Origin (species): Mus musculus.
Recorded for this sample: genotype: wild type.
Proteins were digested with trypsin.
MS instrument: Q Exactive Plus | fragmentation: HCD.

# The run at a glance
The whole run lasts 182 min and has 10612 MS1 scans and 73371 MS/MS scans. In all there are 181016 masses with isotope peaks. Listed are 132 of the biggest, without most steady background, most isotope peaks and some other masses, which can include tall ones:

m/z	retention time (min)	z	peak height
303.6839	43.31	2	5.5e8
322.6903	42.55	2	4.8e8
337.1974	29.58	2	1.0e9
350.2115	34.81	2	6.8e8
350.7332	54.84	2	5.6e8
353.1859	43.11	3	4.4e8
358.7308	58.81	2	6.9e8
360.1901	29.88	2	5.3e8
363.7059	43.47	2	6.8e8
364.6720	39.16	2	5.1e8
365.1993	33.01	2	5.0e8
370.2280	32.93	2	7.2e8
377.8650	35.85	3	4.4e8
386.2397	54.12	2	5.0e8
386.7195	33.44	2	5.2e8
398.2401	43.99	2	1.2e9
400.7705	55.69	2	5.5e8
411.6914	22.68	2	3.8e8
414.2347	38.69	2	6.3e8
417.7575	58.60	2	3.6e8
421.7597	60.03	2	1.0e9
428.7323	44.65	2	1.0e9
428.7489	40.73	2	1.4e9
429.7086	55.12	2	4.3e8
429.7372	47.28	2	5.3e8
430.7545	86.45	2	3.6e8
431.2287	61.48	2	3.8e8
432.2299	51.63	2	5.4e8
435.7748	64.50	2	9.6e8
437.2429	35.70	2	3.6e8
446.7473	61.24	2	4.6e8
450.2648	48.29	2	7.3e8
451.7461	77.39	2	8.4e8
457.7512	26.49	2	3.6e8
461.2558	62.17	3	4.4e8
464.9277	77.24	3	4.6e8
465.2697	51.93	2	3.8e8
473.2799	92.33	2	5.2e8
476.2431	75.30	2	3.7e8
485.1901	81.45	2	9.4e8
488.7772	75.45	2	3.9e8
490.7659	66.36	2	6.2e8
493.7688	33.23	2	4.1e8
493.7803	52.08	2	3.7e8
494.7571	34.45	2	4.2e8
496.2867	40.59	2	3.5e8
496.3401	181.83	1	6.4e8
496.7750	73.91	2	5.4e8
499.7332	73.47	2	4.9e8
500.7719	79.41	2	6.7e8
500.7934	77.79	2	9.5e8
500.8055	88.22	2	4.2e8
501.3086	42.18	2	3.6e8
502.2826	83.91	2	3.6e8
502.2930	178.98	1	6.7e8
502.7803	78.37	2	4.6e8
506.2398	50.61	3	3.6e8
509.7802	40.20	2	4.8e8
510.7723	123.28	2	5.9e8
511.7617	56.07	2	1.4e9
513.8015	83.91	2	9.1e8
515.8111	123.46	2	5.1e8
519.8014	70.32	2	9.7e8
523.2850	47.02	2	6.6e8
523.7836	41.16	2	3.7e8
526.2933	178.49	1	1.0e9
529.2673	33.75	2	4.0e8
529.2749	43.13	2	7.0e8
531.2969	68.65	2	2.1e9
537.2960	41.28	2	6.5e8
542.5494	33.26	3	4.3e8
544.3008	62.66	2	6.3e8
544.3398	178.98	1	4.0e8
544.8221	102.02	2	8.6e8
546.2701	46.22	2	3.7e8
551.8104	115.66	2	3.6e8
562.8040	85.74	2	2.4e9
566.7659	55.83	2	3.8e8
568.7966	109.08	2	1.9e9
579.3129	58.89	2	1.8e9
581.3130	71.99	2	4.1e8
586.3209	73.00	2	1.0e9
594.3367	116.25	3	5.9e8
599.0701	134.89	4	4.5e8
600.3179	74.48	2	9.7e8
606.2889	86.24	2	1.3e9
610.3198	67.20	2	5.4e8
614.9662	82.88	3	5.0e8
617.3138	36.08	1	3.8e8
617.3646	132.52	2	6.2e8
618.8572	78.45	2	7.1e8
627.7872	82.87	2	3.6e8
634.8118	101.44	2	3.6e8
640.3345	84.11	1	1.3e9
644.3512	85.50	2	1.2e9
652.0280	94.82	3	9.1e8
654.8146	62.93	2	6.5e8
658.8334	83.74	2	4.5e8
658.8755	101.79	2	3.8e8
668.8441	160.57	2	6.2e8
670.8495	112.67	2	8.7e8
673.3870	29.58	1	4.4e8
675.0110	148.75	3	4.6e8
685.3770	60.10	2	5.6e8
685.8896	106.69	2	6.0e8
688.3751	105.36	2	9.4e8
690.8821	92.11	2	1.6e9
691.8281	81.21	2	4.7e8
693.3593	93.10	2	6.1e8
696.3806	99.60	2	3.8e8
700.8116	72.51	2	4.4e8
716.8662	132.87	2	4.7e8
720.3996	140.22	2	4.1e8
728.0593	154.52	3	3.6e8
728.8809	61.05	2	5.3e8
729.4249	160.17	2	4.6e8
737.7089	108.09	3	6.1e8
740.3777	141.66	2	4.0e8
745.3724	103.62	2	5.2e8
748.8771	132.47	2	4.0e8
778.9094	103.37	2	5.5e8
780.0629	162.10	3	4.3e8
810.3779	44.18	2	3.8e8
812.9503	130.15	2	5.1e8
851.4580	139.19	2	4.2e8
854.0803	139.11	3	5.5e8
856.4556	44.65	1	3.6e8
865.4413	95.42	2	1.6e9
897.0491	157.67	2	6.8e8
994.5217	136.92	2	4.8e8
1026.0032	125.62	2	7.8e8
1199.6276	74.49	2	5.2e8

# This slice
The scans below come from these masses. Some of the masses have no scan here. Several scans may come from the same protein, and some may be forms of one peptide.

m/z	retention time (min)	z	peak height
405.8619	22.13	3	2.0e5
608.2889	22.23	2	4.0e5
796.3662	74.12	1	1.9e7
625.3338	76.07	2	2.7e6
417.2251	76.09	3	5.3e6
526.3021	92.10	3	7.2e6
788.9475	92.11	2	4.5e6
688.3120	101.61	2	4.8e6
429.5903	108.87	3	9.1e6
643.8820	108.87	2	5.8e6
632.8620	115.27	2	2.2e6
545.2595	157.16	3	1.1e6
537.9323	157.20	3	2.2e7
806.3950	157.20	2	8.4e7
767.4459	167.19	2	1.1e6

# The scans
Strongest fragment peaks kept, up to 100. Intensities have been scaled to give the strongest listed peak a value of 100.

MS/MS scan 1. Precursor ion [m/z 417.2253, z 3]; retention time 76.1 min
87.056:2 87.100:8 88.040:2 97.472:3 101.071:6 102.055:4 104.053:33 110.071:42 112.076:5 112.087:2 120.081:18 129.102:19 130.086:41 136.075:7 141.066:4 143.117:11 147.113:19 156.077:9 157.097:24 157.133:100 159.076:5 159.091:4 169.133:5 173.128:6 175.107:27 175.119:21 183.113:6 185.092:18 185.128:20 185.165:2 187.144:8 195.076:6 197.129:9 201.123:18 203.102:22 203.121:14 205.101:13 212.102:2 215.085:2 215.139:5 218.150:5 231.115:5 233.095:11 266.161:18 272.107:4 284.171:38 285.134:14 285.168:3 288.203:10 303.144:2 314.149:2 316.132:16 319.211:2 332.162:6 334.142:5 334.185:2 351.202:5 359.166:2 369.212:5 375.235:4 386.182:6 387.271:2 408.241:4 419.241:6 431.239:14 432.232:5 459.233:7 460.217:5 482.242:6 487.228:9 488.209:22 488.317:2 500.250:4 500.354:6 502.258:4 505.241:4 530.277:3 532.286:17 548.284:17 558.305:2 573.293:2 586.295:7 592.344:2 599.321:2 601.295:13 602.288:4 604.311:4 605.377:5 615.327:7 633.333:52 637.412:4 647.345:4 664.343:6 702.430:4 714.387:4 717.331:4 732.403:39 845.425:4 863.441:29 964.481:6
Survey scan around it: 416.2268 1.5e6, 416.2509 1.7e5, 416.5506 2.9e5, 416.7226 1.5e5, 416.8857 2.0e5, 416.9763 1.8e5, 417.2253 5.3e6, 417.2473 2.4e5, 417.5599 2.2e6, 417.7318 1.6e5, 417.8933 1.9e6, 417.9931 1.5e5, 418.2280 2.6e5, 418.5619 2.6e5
Peptide call: ALTTMVTTFHK [confident, 99%]
Fragment annotation:
ion	m/z
a2	157.133
y5	633.333
H immonium	110.071
y1-NH3	130.086
y6	732.403
y2	284.171
M immonium	104.053
y7	863.441
int(TT-CO)	175.107
int(TT)	203.102
b2	185.128
y1-H2O	129.102
y1	147.113
y2-H2O	266.161
int(TT-H2O)	185.092
F immonium	120.081
int(VT)	201.123
y4	532.286
int(TTM-H2O)	316.132
y3	431.239
int(FH)	285.134
int(MV-CO)	203.121
int(TM-CO)	205.101
int(TM)	233.095
int(TTFH)	487.228
int(LT-H2O)	197.129
int(LT-CO)	187.144
y5-H2O	615.327
int(VT-CO)	173.128
y8	964.481
int(TFH)	386.182
int(TMV)	332.162
int(VT-H2O)	183.113
b4-H2O	369.212
int(TTM)	334.142
int(MV)	231.115
int(LT)	215.139
y7-H2O	845.425
y6-H2O	714.387
b5-H2O	500.250
int(TM-H2O)	215.085
b6-H2O	599.321

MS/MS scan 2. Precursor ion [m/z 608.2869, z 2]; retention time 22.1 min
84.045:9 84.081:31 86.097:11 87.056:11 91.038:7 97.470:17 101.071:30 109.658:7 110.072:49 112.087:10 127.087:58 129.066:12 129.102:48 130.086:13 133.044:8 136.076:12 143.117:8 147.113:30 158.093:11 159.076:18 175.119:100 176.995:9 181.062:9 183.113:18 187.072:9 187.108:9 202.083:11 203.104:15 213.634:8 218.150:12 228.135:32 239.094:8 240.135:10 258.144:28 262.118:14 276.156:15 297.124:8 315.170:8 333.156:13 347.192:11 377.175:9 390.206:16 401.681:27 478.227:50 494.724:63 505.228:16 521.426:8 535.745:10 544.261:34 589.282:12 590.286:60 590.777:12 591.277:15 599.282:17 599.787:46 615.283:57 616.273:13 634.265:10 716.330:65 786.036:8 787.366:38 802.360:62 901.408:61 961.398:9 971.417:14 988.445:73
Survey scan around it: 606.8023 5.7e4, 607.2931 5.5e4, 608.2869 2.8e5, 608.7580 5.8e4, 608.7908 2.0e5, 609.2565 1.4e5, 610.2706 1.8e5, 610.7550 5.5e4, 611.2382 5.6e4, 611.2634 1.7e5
Peptide call: GAVSNATHTSDR [confident, 99%]
Fragment annotation:
ion	m/z
y1	175.119
y9	988.445
y6	716.330
y9++	494.724
y8	901.408
y5	615.283
y4	478.227
H immonium	110.072
precursor-NH3++	599.787
y7	787.366
y10++	544.261
b3	228.135
a2	101.071
int(AVS)	258.144
precursor-H2O++	599.282
y9-NH3	971.417
b2	129.066
N immonium	87.056
y1-NH3	158.093
int(SN)	202.083
y10-NH3++	535.745
R-NH3 immonium	112.087
int(AVS-H2O)	240.135
int(VS)	187.108
y3	377.175
b4	315.170

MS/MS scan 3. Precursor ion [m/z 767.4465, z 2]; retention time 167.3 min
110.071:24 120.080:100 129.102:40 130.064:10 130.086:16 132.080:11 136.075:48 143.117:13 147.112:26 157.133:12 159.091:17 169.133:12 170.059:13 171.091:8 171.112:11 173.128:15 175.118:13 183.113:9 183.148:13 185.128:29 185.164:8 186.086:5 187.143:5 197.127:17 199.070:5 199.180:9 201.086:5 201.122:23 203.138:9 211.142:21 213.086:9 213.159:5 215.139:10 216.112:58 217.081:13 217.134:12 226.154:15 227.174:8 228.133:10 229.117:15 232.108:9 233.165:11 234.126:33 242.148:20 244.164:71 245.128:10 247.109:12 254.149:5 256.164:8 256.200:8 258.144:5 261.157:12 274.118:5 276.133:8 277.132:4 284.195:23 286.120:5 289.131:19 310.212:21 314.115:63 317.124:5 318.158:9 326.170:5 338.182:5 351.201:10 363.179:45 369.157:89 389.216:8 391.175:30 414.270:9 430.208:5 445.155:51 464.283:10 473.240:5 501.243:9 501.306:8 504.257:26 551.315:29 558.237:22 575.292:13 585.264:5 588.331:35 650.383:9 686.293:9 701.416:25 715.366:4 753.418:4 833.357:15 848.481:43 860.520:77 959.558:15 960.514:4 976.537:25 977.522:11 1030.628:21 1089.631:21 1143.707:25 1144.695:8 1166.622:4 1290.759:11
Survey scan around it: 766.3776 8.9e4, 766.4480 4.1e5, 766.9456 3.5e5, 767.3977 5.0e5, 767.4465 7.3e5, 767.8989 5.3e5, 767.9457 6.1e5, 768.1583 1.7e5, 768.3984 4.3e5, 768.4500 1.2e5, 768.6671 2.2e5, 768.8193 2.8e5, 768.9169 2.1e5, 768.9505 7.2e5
Peptide call: (cam)-WFLAVPLVSLGFK [likely, 75%] / none of these [unlikely, 25%]
Fragment annotation:
ion	m/z
F immonium	120.080
y8	860.520
a1	216.112
a2	363.179
y1-H2O	129.102
b2	391.175
y5	551.315
b3	504.257
y1	147.112
y11	1143.707
int(LAV)	284.195
y10	1030.628
int(VPL)	310.212
W immonium	159.091
y1-NH3	130.086
b4	575.292
y3	351.201
y4	464.283
y6	650.383
int(SLG)	258.144

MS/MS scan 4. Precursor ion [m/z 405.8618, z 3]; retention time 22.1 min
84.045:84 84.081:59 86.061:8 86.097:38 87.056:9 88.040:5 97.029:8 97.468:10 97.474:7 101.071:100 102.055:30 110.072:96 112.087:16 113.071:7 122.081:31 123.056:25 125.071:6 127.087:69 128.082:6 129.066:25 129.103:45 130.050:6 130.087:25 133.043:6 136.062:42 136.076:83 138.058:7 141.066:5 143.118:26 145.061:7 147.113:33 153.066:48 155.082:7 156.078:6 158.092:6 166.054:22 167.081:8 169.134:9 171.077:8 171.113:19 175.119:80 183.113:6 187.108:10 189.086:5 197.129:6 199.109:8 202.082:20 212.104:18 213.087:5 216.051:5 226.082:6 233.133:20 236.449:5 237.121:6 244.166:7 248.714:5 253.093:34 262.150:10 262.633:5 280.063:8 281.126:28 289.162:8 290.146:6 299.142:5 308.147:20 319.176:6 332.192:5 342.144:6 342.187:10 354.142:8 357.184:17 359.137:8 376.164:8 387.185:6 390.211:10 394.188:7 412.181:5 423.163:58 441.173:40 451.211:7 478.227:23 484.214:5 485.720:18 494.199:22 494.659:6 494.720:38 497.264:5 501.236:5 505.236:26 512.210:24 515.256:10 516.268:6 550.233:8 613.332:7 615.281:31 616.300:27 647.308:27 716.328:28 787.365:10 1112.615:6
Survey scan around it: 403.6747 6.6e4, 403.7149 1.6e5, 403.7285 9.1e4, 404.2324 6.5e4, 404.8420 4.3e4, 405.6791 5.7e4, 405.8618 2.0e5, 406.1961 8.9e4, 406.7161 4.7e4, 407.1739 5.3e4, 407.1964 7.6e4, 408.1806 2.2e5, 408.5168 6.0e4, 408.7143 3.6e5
The same neutral mass as scan 2, in a different charge state and at about the same time. Shared peaks include that scan's b2, y1, y4, y5, y6, y7 and y9++.
Peptide call: GAVSNATHTSDR [confident, 99%]
Fragment annotation:
ion	m/z
a2	101.071
H immonium	110.072
y1	175.119
int(HTSD)	441.173
y9++	494.720
y5	615.281
y6	716.328
b2	129.066
y4	478.227
y5++	308.147
y9-H2O++	485.720
R-NH3 immonium	112.087
y7	787.365
N immonium	87.056
y8++	451.211
y7++	394.188
y2	290.146
y1-NH3	158.092
y5-H2O++	299.142
D immonium	88.040
b5-NH3	412.181

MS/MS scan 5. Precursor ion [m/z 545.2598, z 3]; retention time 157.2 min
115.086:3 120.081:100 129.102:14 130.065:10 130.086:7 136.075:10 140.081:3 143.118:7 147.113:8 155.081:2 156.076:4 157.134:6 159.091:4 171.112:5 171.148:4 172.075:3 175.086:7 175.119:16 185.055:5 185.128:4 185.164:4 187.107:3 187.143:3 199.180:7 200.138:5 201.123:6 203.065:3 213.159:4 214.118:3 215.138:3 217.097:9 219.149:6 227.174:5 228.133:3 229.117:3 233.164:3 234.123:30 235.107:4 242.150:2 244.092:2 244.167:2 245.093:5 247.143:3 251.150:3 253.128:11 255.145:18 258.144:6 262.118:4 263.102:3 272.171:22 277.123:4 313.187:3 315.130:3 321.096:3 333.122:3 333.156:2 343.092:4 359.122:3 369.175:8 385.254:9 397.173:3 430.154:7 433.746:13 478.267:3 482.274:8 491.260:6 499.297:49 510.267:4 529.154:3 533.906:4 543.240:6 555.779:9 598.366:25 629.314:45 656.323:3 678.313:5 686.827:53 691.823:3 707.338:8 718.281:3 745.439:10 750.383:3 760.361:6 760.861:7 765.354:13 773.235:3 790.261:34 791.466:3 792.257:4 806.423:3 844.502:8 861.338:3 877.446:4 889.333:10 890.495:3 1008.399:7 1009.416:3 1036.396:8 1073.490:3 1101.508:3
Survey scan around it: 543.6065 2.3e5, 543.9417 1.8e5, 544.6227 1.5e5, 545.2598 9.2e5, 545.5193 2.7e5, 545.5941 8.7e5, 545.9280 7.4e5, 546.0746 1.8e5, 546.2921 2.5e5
Peptide call: NFDFEDVFVNIPR + a sodium ion in place of a proton (+21.982 Da) (site open) [probable, 90%]
Fragment annotation:
ion	m/z
F immonium	120.081
y11++	686.827
y4	499.297
y10++	629.314
b6	790.261
a2	234.123
y5	598.366
y2	272.171
y2-NH3	255.145
y1	175.119
b7	889.333
y6	745.439
y9++	555.779
y3	385.254
y4-NH3	482.274
y7	844.502
b8	1036.396
y12++ iso1	760.861
a8	1008.399
y12++	760.361
int(VF-CO)	219.149
int(NI-CO)	200.138
y11-NH3++	678.313
b2-NH3	245.093
b2	262.118
int(FD-CO)	235.107
int(DFE(na)D)	529.154
a7	861.338
b6-NH3	773.235
int(NI)	228.133
int(FD)	263.102
int(VN)	214.118
int(VF)	247.143

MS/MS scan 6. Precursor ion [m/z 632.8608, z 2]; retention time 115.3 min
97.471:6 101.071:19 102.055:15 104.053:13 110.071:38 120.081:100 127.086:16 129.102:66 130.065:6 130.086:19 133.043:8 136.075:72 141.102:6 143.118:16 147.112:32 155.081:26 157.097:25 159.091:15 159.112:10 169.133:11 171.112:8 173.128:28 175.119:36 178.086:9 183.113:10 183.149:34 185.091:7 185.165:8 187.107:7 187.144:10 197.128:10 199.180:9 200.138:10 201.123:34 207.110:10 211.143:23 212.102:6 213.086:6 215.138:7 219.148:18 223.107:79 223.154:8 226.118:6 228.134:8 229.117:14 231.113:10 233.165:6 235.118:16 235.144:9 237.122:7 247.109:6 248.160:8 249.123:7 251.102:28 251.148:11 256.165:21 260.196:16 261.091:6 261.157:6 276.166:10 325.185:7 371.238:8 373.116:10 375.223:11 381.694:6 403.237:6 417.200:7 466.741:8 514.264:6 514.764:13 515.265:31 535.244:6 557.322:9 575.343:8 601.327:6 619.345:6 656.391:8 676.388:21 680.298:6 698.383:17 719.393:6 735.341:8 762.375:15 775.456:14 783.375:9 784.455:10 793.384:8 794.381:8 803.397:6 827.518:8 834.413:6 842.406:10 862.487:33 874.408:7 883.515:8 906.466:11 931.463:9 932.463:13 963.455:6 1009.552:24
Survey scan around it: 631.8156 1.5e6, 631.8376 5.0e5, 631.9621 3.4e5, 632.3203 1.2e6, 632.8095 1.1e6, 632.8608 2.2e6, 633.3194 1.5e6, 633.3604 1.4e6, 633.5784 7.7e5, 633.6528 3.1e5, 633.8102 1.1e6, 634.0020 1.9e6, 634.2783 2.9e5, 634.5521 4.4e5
Peptide call: GVVFSVTTVDLK [confident, 99%]
Fragment annotation:
ion	m/z
F immonium	120.081
a2	129.102
y8	862.487
y1	147.112
b2	157.097
y9	1009.552
b3	256.165
y6	676.388
y1-NH3	130.086
y2	260.196
y7	775.456
y3	375.223
y5-H2O	557.322
y5	575.343
int(TTVD)	417.200
b4	403.237

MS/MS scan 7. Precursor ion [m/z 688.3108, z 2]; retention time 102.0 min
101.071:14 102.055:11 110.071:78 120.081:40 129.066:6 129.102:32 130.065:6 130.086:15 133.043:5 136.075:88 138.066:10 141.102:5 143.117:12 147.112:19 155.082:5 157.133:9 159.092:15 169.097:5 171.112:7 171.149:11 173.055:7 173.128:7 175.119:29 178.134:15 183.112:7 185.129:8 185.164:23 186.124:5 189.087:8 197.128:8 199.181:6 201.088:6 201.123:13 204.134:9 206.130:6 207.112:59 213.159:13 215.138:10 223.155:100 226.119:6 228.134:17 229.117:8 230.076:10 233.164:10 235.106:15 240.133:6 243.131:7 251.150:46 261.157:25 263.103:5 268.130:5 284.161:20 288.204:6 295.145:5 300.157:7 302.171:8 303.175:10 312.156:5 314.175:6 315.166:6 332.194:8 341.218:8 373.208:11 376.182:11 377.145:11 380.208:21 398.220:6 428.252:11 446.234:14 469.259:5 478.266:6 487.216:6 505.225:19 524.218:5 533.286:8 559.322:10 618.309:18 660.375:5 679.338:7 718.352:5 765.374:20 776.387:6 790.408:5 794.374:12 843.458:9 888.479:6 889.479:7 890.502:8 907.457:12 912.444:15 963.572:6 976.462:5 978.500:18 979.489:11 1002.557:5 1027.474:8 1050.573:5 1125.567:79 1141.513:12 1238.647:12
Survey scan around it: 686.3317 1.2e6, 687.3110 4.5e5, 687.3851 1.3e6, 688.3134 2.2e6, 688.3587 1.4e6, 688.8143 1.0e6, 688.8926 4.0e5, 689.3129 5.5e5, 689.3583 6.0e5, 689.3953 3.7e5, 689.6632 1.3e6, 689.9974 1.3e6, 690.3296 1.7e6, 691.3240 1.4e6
Peptide call: AYNDFFLEDNK [confident, 99%]
Fragment annotation:
ion	m/z
Y immonium	136.075
a2	207.112
F immonium	120.081
y1-H2O	129.102
y2	261.157
y6	765.374
y4	505.225
y1	147.112
y5	618.309
b2	235.106
y7	912.444
y1-NH3	130.086
y9	1141.513
E immonium	102.055
int(NDF)	377.145
y3	376.182
y8	1027.474
y4-H2O	487.216

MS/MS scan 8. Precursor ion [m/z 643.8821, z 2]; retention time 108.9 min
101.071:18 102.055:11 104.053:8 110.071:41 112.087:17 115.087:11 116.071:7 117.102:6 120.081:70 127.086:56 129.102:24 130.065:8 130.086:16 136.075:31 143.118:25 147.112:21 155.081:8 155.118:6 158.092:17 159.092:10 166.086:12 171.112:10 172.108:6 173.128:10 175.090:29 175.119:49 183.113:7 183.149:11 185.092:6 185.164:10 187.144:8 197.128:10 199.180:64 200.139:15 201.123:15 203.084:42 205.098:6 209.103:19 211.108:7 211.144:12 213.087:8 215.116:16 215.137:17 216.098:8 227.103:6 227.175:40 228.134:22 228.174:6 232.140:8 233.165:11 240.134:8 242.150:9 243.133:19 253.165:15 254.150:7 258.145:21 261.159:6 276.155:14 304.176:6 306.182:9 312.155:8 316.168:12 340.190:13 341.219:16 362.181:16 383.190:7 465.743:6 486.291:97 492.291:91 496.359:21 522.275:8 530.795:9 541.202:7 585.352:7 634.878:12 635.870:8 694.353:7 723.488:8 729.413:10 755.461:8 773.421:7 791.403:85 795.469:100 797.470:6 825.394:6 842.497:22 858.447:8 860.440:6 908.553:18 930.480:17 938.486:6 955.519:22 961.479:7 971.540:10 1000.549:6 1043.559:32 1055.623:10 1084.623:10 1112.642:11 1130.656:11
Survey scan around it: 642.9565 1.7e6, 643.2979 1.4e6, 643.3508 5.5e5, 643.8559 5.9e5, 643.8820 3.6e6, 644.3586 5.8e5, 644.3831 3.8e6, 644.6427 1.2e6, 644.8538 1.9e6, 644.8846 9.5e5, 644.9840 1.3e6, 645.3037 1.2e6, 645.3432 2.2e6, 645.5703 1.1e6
Peptide call: IIIRPSDIFGR [confident, 99%]
Fragment annotation:
ion	m/z
b7	795.469
y4	492.291
y7	791.403
F immonium	120.081
a2	199.180
y1	175.119
b2	227.175
y9-NH3	1043.559
b4	496.359
b8	908.553
y1-NH3	158.092
y8-NH3	930.480
R-NH3 immonium	112.087
y3-NH3	362.181
y2-NH3	215.116
precursor-H2O++	634.878
b10	1112.642
b9	1055.623
y9++	530.795
y2	232.140
y6	694.353
y8-NH3++	465.743

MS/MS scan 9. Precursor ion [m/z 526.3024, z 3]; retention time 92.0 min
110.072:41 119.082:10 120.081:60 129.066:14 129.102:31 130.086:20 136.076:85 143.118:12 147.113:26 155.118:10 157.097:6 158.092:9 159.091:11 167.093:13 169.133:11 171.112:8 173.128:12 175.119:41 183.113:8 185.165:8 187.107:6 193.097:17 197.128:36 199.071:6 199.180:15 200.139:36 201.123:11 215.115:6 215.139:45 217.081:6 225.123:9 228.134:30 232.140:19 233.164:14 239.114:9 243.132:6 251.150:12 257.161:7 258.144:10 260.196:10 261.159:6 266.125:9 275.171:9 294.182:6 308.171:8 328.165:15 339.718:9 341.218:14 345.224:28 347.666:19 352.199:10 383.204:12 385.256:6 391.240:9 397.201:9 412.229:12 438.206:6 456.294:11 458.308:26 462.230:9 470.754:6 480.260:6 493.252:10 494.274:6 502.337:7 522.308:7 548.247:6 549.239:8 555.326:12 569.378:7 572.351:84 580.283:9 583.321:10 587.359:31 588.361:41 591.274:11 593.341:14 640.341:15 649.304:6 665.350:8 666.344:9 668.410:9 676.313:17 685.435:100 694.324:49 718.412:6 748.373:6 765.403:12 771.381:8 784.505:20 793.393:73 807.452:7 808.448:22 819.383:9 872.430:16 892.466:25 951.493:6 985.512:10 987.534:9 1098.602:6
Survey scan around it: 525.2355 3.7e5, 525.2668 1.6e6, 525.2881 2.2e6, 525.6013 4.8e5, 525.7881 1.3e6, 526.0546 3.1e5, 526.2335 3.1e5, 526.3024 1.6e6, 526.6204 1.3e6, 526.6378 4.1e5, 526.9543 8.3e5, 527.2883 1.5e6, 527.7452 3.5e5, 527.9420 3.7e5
Peptide call: (cam)-AVQHSNVVINLIGR [probable, 85%] / AVQH(cam)SNVVINLIGR [unlikely, 5%]
Same sequence; the site is what is uncertain.
Fragment annotation, assuming the first:
ion	m/z
y6	685.435
y5	572.351
b7	793.393
b6	694.324
y1	175.119
H immonium	110.072
a2	200.139
b2	228.134
y3	345.224
y4	458.308
b8	892.466
y7	784.505
y2	232.140
b6++	347.666
b6-H2O	676.313
b1	129.066
int(INL)	341.218
int(IG-CO)	143.118
y5-NH3	555.326
a7	765.403
b4	493.252
b5	580.283
b9-H2O	987.534
y1-NH3	158.092
b7++	397.201
int(QH)	266.125
y6-NH3	668.410
int(IG)	171.112
b9-H2O++	494.274
int(HSNV)	438.206
y2-NH3	215.115

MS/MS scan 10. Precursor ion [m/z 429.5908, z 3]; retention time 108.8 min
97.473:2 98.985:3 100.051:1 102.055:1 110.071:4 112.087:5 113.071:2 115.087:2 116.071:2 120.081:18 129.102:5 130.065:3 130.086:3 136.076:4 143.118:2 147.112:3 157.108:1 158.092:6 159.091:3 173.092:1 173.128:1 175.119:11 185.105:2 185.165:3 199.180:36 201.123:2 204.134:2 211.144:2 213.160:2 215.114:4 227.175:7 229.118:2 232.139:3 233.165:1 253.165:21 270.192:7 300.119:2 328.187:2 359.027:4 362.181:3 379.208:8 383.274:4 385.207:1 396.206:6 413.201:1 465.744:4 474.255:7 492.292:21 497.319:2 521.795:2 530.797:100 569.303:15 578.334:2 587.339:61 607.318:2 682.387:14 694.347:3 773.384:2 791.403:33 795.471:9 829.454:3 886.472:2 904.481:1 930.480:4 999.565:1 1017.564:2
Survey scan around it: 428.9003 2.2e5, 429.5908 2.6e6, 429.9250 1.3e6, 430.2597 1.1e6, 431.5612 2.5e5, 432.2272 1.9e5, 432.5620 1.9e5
Same neutral mass as scan 8, in a different charge state and at about the same time. Recurring here: scan 8's b2, b7, y1, y2, y4, y6, y7 and y9++.
Peptide call: IIIRPSDIFGR [confident, 99%]
Fragment annotation:
ion	m/z
y9++	530.797
y10++	587.339
a2	199.180
y7	791.403
y4	492.292
F immonium	120.081
y1	175.119
b7	795.471
y3	379.208
b2	227.175
int(IR)	270.192
y8++	474.255
y7++	396.206
y1-NH3	158.092
R-NH3 immonium	112.087
y2-NH3	215.114
y8-NH3++	465.744
y8-NH3	930.480
int(IIR)	383.274
y3-NH3	362.181
y2	232.139
y6	694.347
y10-H2O++	578.334
int(PSD)	300.119
int(DI-CO)	201.123
y5	607.318
y9-H2O++	521.795
int(DI)	229.118
int(PSDI)	413.201
y1-H2O	157.108

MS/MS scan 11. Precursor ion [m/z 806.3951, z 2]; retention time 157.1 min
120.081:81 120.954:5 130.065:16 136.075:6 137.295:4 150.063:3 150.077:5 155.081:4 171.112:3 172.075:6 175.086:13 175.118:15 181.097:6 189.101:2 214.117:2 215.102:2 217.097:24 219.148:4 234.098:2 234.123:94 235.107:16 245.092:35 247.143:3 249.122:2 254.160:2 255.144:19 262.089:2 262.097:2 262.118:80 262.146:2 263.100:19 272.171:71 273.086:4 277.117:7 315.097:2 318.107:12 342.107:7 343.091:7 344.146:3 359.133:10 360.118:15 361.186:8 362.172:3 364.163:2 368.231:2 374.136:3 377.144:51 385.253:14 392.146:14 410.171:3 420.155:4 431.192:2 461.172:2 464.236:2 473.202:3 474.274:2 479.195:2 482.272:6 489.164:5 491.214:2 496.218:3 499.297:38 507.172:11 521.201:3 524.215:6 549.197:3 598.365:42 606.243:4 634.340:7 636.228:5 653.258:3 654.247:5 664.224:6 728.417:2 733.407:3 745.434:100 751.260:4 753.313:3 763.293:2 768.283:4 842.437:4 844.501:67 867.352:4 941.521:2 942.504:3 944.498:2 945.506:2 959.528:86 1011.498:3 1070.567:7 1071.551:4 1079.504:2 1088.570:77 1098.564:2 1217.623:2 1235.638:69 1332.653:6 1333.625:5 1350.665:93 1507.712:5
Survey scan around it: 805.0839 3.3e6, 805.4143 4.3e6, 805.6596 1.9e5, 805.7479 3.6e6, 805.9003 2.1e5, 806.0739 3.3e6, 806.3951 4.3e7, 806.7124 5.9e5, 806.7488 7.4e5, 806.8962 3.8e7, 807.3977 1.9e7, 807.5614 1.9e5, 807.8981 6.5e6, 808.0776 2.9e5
Relative to scan 5, this peptide measures about 21.98 Da lighter. Recurring here: that scan's b2, y1, y2, y3, y4, y5, y6 and y7. Shifted by that mass: scan 5's b6 to 768.283, b7 to 867.352.
Peptide call: NFDFEDVFVNIPR [confident, 99%]
Fragment annotation:
ion	m/z
y6	745.434
a2	234.123
y11	1350.665
y8	959.528
F immonium	120.081
b2	262.118
y9	1088.570
y2	272.171
y10	1235.638
y7	844.501
b3	377.144
y5	598.365
y4	499.297
b2-NH3	245.092
y2-NH3	255.144
int(FD)	263.100
int(FD-CO)	235.107
b3-NH3	360.118
y1	175.118
y3	385.253
int(DFE)	392.146
int(DFED)	507.172
b3-H2O	359.133
int(FVN)	361.186
y9-H2O	1070.567
int(FE)	277.117
y4-NH3	482.272
y11-H2O	1332.653
b4	524.215
b5-NH3	636.228
b7	867.352
y9-NH3	1071.551
b6-NH3	751.260
int(VF-CO)	219.148
b6	768.283
int(VF)	247.143
y8-NH3	942.504
a4	496.218
int(EDV)	344.146
int(DFE-H2O)	374.136
int(DVF)	362.172
int(FDF)	410.171
b5	653.258
int(VN)	214.117
int(FE-CO)	249.122
y2-H2O	254.160
y3-NH3	368.231
y10-H2O	1217.623
y8-H2O	941.521
int(FEDV)	491.214
int(DV)	215.102

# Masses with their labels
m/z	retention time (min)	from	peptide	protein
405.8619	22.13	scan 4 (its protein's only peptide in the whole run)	GAVSNATHTSDR	Bcar1 (rests on one peptide)
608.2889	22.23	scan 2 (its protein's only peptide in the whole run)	GAVSNATHTSDR	Bcar1 (rests on one peptide)
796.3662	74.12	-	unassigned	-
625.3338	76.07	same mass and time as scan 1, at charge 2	ALTTMVTTFHK	S100a5
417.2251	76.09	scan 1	ALTTMVTTFHK	S100a5
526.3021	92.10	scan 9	(cam)-AVQHSNVVINLIGR (site uncertain)	Ndufa9
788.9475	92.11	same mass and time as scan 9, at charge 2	(cam)-AVQHSNVVINLIGR (site uncertain)	Ndufa9
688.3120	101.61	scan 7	AYNDFFLEDNK	S100a5
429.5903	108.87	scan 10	IIIRPSDIFGR	Ndufa9
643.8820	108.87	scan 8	IIIRPSDIFGR	Ndufa9
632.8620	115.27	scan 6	GVVFSVTTVDLK	Clic4
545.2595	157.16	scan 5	NFDFEDVFVNIPR + a sodium ion in place of a proton (+21.982 Da) (site open)	Ndufa9
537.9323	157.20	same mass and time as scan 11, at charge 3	NFDFEDVFVNIPR	Ndufa9
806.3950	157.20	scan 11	NFDFEDVFVNIPR	Ndufa9
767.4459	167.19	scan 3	(cam)-WFLAVPLVSLGFK (uncertain)	Ndufa9, if the peptide is right

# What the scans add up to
- Scans 1 and 7: 2 peptides of Protein S100-A5 (S100a5, P63084). These scans cover residues 8-18 and 83-93 of its 93 residues.
- Scans 5, 8, 9, 10 and 11: 3 peptides of NADH dehydrogenase [ubiquinone] 1 alpha subcomplex subunit 9, mitochondrial (Ndufa9, Q9DC69). These scans cover residues 119-132, 138-150 and 199-209 of its 377 residues. Scan 3 may belong here too.